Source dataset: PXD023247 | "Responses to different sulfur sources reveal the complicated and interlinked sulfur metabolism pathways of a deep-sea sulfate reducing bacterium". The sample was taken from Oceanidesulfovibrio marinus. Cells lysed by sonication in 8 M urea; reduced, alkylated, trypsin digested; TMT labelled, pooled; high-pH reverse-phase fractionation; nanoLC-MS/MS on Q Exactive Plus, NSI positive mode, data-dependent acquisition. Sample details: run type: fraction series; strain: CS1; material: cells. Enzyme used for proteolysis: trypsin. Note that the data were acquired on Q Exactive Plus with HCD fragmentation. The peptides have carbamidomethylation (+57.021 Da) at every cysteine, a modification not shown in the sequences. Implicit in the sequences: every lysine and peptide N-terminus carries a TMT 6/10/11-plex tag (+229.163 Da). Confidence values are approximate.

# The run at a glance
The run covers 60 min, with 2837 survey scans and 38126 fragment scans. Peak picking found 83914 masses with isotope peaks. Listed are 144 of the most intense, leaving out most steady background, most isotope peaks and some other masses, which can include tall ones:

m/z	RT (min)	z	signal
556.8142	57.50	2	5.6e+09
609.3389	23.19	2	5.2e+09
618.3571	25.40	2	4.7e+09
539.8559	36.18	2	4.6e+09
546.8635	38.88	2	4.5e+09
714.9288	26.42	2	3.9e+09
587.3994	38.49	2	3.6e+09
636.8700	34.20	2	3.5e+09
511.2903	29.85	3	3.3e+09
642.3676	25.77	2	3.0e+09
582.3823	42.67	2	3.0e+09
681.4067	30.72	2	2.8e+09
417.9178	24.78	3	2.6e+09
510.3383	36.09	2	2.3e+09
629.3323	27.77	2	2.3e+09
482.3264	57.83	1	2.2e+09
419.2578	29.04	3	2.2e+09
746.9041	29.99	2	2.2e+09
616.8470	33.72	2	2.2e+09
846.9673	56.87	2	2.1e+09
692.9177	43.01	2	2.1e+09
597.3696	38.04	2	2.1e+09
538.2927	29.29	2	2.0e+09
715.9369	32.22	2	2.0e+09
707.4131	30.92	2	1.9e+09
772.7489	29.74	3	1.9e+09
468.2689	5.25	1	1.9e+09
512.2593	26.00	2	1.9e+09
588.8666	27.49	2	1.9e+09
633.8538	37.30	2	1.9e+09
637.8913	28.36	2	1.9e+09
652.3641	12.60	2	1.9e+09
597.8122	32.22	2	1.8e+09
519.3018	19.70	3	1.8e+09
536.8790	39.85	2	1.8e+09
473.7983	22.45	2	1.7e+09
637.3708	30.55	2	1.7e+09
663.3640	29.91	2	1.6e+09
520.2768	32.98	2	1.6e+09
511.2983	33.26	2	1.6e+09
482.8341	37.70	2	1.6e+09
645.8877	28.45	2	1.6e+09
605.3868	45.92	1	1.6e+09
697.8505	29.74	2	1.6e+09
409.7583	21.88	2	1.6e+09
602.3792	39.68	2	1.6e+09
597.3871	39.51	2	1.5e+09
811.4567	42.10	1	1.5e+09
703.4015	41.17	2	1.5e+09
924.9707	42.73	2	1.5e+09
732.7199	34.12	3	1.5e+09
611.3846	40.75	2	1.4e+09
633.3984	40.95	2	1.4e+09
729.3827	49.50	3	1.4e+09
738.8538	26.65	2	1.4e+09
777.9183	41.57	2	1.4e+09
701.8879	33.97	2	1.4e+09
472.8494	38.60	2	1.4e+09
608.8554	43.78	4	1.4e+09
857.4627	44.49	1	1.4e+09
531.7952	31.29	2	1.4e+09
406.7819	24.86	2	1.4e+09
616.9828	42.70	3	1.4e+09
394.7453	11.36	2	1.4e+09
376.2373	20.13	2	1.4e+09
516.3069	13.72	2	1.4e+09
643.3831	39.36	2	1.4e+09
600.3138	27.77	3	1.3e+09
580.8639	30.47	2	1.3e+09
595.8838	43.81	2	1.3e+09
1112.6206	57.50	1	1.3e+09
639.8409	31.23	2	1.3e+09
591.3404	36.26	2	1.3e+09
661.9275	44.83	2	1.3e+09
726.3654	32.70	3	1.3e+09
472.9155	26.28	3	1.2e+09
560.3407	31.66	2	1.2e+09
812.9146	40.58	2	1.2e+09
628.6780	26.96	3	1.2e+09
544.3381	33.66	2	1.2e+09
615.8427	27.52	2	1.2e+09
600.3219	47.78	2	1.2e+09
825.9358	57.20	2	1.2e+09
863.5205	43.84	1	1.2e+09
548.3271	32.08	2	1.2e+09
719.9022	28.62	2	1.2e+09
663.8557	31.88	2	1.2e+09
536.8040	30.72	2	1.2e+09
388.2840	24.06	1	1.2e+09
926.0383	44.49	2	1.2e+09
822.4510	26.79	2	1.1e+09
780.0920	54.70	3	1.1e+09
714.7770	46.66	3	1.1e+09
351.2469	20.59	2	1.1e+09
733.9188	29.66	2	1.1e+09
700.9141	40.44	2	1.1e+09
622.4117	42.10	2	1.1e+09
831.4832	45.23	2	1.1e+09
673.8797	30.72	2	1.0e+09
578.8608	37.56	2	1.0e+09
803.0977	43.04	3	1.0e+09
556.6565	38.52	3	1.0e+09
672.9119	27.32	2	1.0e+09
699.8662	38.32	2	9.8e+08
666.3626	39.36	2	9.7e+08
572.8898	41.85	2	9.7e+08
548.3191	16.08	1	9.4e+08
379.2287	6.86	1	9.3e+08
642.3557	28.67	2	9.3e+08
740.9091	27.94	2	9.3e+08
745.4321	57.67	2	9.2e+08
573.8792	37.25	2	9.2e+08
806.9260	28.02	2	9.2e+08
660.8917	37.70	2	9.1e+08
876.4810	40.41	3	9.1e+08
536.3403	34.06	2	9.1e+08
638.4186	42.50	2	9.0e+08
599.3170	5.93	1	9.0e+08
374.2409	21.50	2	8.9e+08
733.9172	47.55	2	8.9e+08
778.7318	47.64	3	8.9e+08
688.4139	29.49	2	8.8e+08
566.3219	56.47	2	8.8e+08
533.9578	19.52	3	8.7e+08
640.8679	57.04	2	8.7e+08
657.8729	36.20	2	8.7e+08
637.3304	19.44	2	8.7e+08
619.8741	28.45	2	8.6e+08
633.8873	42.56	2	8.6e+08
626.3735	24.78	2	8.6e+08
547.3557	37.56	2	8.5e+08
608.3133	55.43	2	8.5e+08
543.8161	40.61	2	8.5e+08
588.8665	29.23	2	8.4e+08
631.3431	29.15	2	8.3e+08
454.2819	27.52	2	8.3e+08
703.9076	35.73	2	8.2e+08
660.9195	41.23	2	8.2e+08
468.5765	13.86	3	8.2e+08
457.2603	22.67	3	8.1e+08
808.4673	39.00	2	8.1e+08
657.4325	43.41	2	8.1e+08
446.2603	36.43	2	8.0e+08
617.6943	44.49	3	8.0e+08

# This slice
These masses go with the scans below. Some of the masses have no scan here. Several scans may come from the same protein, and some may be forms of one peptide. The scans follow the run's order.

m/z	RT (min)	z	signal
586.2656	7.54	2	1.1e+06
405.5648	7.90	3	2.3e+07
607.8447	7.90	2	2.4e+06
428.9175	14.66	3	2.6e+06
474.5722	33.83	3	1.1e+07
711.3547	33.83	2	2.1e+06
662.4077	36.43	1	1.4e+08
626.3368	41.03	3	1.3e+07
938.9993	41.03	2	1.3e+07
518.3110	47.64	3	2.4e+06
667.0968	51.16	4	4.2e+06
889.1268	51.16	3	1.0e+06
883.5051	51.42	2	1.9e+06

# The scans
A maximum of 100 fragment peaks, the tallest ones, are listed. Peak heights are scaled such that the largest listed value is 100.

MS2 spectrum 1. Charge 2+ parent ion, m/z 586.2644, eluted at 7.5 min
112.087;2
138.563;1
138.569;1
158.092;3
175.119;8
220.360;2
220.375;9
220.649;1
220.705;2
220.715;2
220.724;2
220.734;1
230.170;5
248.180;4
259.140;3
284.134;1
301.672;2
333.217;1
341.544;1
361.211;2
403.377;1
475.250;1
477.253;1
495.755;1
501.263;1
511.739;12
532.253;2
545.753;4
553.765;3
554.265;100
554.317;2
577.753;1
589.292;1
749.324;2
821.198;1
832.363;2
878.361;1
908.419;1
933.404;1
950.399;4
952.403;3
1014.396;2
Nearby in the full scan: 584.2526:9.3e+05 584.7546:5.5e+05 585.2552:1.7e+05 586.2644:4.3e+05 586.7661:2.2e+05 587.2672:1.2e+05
Match: MNNCM(+15.99)TR 0.90
Protein: Sulfotransferase family protein (E8L03_10145, A0ABX6NGU7)
Interpreted peaks: R-NH3 immonium (112.087); y1-NH3 (158.092); y1 (175.119); whole tag (230.170); y2-NH3 (259.140); a1 (333.217); b1 (361.211); b2 (475.250); p-CH4SO(2+) (554.265); p-NH3(2+) (577.753); b3 (589.292); b4 (749.324); b5-CH4SO (832.363); b5-H2O (878.361); b6-CH4SO (933.404)

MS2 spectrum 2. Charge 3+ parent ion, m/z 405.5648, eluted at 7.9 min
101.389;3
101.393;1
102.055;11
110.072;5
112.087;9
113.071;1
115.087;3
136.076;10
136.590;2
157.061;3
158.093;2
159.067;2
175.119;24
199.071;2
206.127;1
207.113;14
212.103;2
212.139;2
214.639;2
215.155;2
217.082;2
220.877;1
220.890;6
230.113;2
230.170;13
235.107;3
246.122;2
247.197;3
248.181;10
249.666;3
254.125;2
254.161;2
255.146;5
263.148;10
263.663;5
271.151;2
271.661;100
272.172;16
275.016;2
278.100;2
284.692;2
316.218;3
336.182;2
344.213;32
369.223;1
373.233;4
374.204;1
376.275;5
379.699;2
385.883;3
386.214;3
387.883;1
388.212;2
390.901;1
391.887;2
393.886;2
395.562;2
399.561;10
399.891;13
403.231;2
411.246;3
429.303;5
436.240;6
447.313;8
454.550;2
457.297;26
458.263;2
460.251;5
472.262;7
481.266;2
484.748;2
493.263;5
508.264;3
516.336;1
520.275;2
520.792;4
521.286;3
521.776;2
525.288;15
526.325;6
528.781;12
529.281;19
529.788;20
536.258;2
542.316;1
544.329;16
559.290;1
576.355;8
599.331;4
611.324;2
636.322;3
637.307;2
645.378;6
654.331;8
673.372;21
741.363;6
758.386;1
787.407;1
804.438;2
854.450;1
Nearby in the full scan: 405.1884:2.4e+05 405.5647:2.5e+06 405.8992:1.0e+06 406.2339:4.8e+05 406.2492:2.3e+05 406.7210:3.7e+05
Match: NLSENRPR 0.99
Protein: Sulfotransferase family protein (E8L03_10145, A0ABX6NGU7)
Interpreted peaks: E immonium (102.055); R-NH3 immonium (112.087); y2(2+) (136.590); y1-NH3 (158.093); y1 (175.119); int. SE-H2O (199.071); y3-NH3(2+) (206.127); y3(2+) (214.639); int. SE (217.082); whole tag (230.170); y2-H2O (254.161); y2-NH3 (255.146); y4-NH3(2+) (263.148); int. NR (271.151); y4(2+) (271.661); y2 (272.172); a1 (316.218); y5(2+) (336.182); b1 (344.213); y6(2+) (379.699); p-H2O(3+) (399.561); p-NH3(3+) (399.891); y3-NH3 (411.246); a2 (429.303); y7(2+) (436.240); b2 (457.297); b6(2+) (472.262); a3 (516.336); b7(2+) (520.792); y4-NH3 (525.288); y4 (542.316); b3 (544.329); a4 (645.378); y5-NH3 (654.331); b4 (673.372); y6-NH3 (741.363); y6 (758.386); y7-NH3 (854.450)

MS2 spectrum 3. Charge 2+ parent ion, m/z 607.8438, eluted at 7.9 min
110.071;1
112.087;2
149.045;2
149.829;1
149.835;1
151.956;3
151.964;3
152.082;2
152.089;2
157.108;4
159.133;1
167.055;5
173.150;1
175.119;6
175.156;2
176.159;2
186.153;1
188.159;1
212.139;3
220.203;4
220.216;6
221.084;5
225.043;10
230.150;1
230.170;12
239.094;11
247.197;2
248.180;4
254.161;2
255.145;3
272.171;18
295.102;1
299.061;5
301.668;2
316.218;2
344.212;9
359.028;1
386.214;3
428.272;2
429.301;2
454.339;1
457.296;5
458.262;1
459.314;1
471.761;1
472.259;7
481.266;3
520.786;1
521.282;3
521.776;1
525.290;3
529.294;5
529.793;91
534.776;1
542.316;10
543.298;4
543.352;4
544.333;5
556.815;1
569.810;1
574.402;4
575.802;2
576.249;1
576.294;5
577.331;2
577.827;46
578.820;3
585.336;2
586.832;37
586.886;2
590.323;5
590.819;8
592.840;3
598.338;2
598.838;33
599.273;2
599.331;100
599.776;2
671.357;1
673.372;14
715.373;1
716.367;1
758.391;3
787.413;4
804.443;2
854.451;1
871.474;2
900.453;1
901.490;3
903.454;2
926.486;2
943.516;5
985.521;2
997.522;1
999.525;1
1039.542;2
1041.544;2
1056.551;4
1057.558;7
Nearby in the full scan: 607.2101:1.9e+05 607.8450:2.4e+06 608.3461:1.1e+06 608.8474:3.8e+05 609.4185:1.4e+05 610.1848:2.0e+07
The same neutral mass as scan 2, in a different charge state and at about the same time. Shared peaks include scan 2's b3, b4, b6(2+), b7(2+), y1, y2, y4 and y6.
Match: NLSENRPR 0.99
Protein: Sulfotransferase family protein (E8L03_10145, A0ABX6NGU7)
Interpreted peaks: R-NH3 immonium (112.087); y1-H2O (157.108); y1 (175.119); whole tag (230.170); y2-H2O (254.161); y2-NH3 (255.145); y2 (272.171); a1 (316.218); b1 (344.212); y3 (428.272); a2 (429.301); b2 (457.296); b6(2+) (472.259); b7(2+) (520.786); y4-NH3 (525.290); y4 (542.316); b3 (544.333); p-H2O(2+) (598.838); p-NH3(2+) (599.331); y5 (671.357); b4 (673.372); y6 (758.391); b5 (787.413); y7-NH3 (854.451); y7 (871.474); b6-NH3 (926.486); b6 (943.516)

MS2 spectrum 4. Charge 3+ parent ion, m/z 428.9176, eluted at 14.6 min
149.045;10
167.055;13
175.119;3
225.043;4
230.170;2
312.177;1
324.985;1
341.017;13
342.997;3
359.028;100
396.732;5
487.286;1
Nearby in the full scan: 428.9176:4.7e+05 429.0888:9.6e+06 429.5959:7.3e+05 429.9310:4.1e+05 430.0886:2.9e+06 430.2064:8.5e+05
Match: IFTRPEHR 0.65
Protein: Sulfotransferase family protein (E8L03_10145, A0ABX6NGU7), if the peptide is right
Interpreted peaks: y1 (175.119); whole tag (230.170); y2 (312.177); b6(2+) (487.286)

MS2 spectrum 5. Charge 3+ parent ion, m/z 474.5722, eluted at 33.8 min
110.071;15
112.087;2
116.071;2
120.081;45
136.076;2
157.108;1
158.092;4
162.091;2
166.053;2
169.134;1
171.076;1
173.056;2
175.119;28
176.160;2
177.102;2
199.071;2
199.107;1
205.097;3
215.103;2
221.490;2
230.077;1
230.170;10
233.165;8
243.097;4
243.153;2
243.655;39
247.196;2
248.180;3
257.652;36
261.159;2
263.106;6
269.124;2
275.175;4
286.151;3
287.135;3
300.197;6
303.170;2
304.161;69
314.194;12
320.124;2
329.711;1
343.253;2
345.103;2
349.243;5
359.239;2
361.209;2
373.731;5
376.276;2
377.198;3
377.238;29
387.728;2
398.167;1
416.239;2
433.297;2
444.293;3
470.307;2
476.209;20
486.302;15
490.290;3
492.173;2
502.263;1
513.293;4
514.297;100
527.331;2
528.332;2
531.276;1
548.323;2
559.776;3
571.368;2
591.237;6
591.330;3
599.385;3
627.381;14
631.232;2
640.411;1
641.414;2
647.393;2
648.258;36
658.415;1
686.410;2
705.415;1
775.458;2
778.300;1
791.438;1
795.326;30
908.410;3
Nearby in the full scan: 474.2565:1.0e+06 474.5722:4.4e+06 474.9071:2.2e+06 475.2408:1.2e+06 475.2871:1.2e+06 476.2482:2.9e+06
Match: FHLFGDGDER 0.99
Protein: Glycosyltransferase (E8L03_02995, A0ABX6NDX1)
Interpreted peaks: H immonium (110.071); R-NH3 immonium (112.087); F immonium (120.081); y1-H2O (157.108); y1-NH3 (158.092); int. GD (173.056); y1 (175.119); int. FG-CO (177.102); int. FG (205.097); int. GDG (230.077); whole tag (230.170); int. LF-CO (233.165); b2(2+) (257.652); int. LF (261.159); y2-H2O (286.151); y2-NH3 (287.135); y2 (304.161); b3(2+) (314.194); int. FGD (320.124); int. GDGD (345.103); a1 (349.243); b1 (377.238); b4(2+) (387.728); y7(2+) (398.167); b5(2+) (416.239); y4 (476.209); a2 (486.302); b7(2+) (502.263); b2 (514.297); b8(2+) (559.776); y5 (591.237); a3 (599.385); b3 (627.381); y6-NH3 (631.232); y6 (648.258); y7-NH3 (778.300); y7 (795.326); y8 (908.410)

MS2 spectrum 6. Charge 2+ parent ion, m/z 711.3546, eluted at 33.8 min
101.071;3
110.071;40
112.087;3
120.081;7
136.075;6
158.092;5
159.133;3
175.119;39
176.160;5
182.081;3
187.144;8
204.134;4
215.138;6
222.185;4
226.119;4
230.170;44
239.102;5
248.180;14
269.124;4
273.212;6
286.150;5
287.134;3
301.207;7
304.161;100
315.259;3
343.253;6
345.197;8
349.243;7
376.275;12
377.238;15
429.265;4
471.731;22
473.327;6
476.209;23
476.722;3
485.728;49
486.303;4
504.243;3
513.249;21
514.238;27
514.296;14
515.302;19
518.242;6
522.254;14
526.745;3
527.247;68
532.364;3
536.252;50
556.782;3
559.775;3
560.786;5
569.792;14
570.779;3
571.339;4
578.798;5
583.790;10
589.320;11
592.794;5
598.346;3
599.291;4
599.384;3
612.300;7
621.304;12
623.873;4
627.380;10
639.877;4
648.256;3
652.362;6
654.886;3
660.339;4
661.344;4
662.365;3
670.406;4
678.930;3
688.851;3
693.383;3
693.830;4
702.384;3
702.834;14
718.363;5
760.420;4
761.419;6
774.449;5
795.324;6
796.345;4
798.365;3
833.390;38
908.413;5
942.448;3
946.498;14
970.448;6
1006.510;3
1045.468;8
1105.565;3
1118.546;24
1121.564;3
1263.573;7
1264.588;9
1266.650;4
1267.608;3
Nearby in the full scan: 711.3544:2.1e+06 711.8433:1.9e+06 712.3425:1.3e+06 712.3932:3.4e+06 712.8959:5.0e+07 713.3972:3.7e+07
Same neutral mass as scan 5, at another charge and at about the same time. The peaks in common include that scan's b3, b8(2+), y1, y2, y4, y6, y7 and y8.
Match: FHLFGDGDER 0.99
Protein: Glycosyltransferase (E8L03_02995, A0ABX6NDX1)
Interpreted peaks: H immonium (110.071); R-NH3 immonium (112.087); F immonium (120.081); y1-NH3 (158.092); y1 (175.119); whole tag (230.170); y2-H2O (286.150); y2-NH3 (287.134); y2 (304.161); a1 (349.243); b1 (377.238); y4 (476.209); a2 (486.303); b2 (514.296); b8(2+) (559.775); a3 (599.384); b3 (627.380); y6 (648.256); p-NH3(2+) (702.834); b4 (774.449); y7 (795.324); y8 (908.413); b6 (946.498); y9 (1045.468); b8 (1118.546)

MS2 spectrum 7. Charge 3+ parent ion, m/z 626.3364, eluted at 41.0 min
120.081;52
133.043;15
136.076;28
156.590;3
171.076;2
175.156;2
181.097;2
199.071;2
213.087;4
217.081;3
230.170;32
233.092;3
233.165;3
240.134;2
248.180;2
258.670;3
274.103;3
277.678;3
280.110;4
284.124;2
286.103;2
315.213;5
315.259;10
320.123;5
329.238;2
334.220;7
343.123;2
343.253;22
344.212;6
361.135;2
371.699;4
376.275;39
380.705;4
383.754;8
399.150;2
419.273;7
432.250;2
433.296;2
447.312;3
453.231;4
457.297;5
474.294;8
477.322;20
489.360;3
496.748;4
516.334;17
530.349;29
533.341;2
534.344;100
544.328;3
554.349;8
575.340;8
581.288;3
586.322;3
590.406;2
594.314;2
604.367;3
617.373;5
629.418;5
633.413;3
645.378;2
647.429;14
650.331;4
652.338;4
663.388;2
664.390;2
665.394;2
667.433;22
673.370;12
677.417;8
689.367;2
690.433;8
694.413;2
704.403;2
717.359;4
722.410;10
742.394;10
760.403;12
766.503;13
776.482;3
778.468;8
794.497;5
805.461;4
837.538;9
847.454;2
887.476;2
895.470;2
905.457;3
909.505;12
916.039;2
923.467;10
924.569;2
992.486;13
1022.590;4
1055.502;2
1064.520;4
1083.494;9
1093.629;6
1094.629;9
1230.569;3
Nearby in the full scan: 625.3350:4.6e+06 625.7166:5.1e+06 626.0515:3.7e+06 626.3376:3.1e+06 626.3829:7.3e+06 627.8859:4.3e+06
Match: NISESYCFLGTK 0.99
Protein: Sulfotransferase family protein (E8L03_10145, A0ABX6NGU7)
Interpreted peaks: F immonium (120.081); C(cam) immonium (133.043); Y immonium (136.076); int. SE-H2O (199.071); int. SE (217.081); whole tag (230.170); y3-H2O(2+) (258.670); y4-H2O(2+) (315.213); b1 (344.212); y1 (376.275); b2 (457.297); y2 (477.322); a3 (516.334); y3 (534.344); b3 (544.328); y4-H2O (629.418); a4 (645.378); y4 (647.429); b4 (673.370); b5-H2O (742.394); b5 (760.403); y5-H2O (776.482); y5 (794.497); a6 (895.470); b6-H2O (905.457); b6 (923.467); a7 (1055.502); b7 (1083.494); b8 (1230.569)
Apparently also in the isolation window: IMTFPGK (2+, m/z 626.38): y2 (433.296); b2 (474.294); y3 (530.349); b3 (575.340); y4 (677.417); b4 (722.410); y5 (778.468); y6 (909.505)

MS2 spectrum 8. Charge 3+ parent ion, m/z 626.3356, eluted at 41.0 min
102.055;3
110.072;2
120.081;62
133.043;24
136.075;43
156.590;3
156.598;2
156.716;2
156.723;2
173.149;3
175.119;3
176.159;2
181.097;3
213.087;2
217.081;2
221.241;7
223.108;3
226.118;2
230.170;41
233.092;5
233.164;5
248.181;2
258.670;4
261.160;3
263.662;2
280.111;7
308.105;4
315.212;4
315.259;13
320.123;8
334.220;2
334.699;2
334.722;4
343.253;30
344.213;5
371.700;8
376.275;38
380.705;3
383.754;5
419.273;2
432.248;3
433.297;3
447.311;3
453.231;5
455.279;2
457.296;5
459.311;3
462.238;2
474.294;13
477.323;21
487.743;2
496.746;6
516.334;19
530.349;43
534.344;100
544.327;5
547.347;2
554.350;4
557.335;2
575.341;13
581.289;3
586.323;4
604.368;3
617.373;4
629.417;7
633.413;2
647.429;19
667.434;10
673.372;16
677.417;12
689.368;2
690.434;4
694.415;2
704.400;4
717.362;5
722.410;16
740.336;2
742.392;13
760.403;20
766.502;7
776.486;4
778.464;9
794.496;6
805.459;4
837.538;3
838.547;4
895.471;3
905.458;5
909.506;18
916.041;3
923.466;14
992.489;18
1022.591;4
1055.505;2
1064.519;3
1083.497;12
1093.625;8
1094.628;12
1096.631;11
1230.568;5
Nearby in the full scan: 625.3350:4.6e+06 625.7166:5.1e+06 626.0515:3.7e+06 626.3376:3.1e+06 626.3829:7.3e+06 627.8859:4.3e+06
Same precursor as scan 7 and at about the same time. The peaks in common include that scan's b6, b7, b8, y1, y2, y3, y4 and y5.
Match: NISESYCFLGTK 0.99
Protein: Sulfotransferase family protein (E8L03_10145, A0ABX6NGU7)
Interpreted peaks: E immonium (102.055); F immonium (120.081); C(cam) immonium (133.043); Y immonium (136.075); int. SE (217.081); whole tag (230.170); int. FL-CO (233.164); y3-H2O(2+) (258.670); int. FL (261.160); int. CF-CO (280.111); int. CF (308.105); y4-H2O(2+) (315.212); b1 (344.213); y1 (376.275); b2 (457.296); y2-H2O (459.311); y2 (477.323); a3 (516.334); y3 (534.344); b3 (544.327); y4-H2O (629.417); y4 (647.429); b4 (673.372); b5-H2O (742.392); b5 (760.403); y5-H2O (776.486); y5 (794.496); a6 (895.471); b6-H2O (905.458); b6 (923.466); a7 (1055.505); b7 (1083.497); b8 (1230.568)
Apparently also in the isolation window: IMTFPGK (2+, m/z 626.38): y2 (433.297); b2 (474.294); y3 (530.349); b3 (575.341); y4 (677.417); b4 (722.410); y5 (778.464); y6 (909.506)

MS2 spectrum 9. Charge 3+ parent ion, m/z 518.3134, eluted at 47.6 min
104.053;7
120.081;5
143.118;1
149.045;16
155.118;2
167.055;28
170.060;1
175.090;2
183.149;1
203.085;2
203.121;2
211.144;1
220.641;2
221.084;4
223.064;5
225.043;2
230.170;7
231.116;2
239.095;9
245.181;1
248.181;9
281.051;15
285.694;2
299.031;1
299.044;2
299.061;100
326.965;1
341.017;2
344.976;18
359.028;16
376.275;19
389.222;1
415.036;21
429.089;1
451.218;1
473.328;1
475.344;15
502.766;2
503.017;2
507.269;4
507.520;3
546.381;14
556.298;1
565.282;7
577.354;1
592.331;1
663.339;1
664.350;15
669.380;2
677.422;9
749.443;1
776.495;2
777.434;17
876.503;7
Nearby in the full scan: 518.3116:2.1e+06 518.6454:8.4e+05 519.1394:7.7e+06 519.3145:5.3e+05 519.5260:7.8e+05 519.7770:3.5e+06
Match: YGDVIVMAVK 0.99
Protein: Glycosyltransferase family 2 protein (DQK91_06505, A0A6P1ZLW8)
Interpreted peaks: M immonium (104.053); whole tag (230.170); y1 (376.275); y2 (475.344); y3 (546.381); b3 (565.282); b4 (664.350); y4 (677.422); a5 (749.443); y5 (776.495); b5 (777.434); b6 (876.503)

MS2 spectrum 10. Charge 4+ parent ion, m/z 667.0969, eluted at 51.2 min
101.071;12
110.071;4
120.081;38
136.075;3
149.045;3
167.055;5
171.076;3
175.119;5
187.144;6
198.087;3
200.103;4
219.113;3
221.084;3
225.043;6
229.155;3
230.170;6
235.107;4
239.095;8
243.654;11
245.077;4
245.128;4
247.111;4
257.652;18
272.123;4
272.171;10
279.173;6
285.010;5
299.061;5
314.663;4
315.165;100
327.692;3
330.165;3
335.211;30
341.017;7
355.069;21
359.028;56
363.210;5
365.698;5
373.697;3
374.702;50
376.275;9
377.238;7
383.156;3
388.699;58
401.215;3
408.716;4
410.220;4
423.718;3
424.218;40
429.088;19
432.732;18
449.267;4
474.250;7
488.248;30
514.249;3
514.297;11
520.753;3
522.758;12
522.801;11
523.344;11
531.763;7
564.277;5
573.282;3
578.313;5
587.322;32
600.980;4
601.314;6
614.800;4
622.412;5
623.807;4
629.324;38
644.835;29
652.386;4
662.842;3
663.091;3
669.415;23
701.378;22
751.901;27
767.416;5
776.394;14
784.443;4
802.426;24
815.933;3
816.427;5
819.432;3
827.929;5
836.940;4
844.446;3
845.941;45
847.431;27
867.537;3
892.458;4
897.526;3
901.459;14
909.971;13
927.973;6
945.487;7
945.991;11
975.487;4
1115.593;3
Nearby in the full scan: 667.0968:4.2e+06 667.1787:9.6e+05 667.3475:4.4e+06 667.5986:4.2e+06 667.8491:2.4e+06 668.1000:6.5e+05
Match: FHDFAQSTTLDEFLDAAVRPR 0.99
Protein: Sulfotransferase family protein (E8L03_10145, A0ABX6NGU7)
Interpreted peaks: Q immonium (101.071); H immonium (110.071); F immonium (120.081); y1 (175.119); int. AQ (200.103); int. FA (219.113); whole tag (230.170); int. DE (245.077); b2(2+) (257.652); y2 (272.171); b3(2+) (315.165); int. TLD (330.165); y6(2+) (335.211); b1 (377.238); b4(2+) (388.699); b5(2+) (424.218); y8(2+) (449.267); b6(2+) (488.248); b2 (514.297); b7-H2O(2+) (522.758); y9(2+) (522.801); b7(2+) (531.763); b8-H2O(2+) (573.282); y10-H2O(2+) (578.313); y10(2+) (587.322); b9-H2O(2+) (623.807); b3 (629.324); y11(2+) (644.835); y6-NH3 (652.386); p-NH3(4+) (662.842); p-NH3(4+) iso1 (663.091); y6 (669.415); y12(2+) (701.378); y13(2+) (751.901); y7-NH3 (767.416); b4 (776.394); y7 (784.443); y14(2+) (802.426); a5 (819.432); y15-H2O(2+) (836.940); y15(2+) (845.941); b5 (847.431); y8 (897.526); y16-NH3(2+) (901.459); y16(2+) (909.971); y17(2+) (945.487); y17(2+) iso1 (945.991); b6 (975.487)

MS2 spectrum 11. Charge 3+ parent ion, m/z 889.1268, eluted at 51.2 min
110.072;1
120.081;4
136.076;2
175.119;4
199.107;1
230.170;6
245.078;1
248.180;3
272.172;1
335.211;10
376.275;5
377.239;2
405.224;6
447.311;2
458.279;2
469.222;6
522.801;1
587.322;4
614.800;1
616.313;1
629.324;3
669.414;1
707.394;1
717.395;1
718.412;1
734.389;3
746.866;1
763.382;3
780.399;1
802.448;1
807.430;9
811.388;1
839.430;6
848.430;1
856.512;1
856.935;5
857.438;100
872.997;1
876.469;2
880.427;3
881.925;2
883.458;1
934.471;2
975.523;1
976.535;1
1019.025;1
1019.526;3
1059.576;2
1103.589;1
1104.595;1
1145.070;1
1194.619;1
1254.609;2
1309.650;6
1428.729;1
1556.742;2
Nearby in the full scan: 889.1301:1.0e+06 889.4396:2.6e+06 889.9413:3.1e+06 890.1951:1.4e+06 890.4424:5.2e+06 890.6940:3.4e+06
Same neutral mass as scan 10, in a different charge state and at about the same time. The peaks in common include scan 10's b1, b3, y1, y2, y6, y6(2+), y9(2+) and y10(2+).
Match: FHDFAQSTTLDEFLDAAVRPR 0.90
Protein: Sulfotransferase family protein (E8L03_10145, A0ABX6NGU7)
Interpreted peaks: H immonium (110.072); F immonium (120.081); y1 (175.119); whole tag (230.170); y2 (272.172); y6(2+) (335.211); b1 (377.239); y9(2+) (522.801); y10(2+) (587.322); b3 (629.324); y6 (669.414); b11(2+) (746.866); b12(2+) (811.388); y18(2+) (1019.025); y18(2+) iso1 (1019.526); y20(2+) (1145.070)

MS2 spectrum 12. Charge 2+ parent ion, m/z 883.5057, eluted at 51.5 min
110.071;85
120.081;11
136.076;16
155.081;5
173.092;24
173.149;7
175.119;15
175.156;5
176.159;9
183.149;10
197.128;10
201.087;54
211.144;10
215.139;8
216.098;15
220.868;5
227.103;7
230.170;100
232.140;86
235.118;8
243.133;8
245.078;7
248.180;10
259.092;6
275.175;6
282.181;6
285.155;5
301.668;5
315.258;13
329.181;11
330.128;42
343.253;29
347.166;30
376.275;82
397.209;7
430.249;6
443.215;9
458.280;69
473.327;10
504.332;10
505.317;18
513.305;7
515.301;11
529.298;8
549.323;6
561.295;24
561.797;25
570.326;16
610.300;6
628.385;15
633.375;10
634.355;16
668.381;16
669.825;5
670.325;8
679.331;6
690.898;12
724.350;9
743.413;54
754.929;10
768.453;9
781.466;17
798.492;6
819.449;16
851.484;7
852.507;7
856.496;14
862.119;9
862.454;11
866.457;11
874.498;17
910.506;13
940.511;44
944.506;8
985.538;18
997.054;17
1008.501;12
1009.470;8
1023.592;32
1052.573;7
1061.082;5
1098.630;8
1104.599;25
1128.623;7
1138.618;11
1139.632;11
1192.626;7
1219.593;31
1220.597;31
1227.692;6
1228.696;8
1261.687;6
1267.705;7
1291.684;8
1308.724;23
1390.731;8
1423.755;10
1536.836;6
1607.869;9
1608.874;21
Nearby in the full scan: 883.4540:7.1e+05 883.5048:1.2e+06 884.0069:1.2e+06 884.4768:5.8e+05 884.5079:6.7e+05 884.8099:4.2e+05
Match: LN(+0.98)GLDIELYEK 0.99
Protein: Sulfotransferase family protein (E8L03_10145, A0ABX6NGU7)
Interpreted peaks: Y immonium (136.076); whole tag (230.170); a1 (315.258); b1 (343.253); y1 (376.275); b2 (458.280); y2 (505.317); b3 (515.301); y7-NH3(2+) (561.295); y7-NH3(2+) iso1 (561.797); b4 (628.385); y3 (668.381); b5 (743.413); y4 (781.466); b6 (856.496); p-H2O(2+) (874.498); y5 (910.506); b7 (985.538); y6 (1023.592); b8 (1098.630); y7 (1138.618); b9 (1261.687); y9 (1308.724); b10 (1390.731); y10 (1423.755)

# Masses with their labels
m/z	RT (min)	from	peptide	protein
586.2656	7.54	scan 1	MNNCM(+15.99)TR	Sulfotransferase family protein (A0ABX6NGU7)
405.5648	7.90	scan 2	NLSENRPR	Sulfotransferase family protein (A0ABX6NGU7)
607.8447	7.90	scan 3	NLSENRPR	Sulfotransferase family protein (A0ABX6NGU7)
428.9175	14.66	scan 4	IFTRPEHR (uncertain)	Sulfotransferase family protein (A0ABX6NGU7), if the peptide is right
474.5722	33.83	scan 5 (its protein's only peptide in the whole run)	FHLFGDGDER	Glycosyltransferase (A0ABX6NDX1) (rests on one peptide)
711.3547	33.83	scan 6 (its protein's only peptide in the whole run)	FHLFGDGDER	Glycosyltransferase (A0ABX6NDX1) (rests on one peptide)
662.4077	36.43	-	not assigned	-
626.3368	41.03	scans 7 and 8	NISESYCFLGTK	Sulfotransferase family protein (A0ABX6NGU7)
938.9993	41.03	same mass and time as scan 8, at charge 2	NISESYCFLGTK	Sulfotransferase family protein (A0ABX6NGU7)
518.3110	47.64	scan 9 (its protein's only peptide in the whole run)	YGDVIVMAVK	Glycosyltransferase family 2 protein (A0A6P1ZLW8) (rests on one peptide)
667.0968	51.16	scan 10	FHDFAQSTTLDEFLDAAVRPR	Sulfotransferase family protein (A0ABX6NGU7)
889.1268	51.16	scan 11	FHDFAQSTTLDEFLDAAVRPR	Sulfotransferase family protein (A0ABX6NGU7)
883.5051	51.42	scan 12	LN(+0.98)GLDIELYEK	Sulfotransferase family protein (A0ABX6NGU7)

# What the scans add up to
- Scans 1, 2, 3, 7, 8, 10, 11 and 12: 5 peptides of Sulfotransferase family protein (E8L03_10145, A0ABX6NGU7). These scans cover residues 101-128, 151-162, 190-197 and 212-222 of its 238 residues. Scan 4 may belong here too.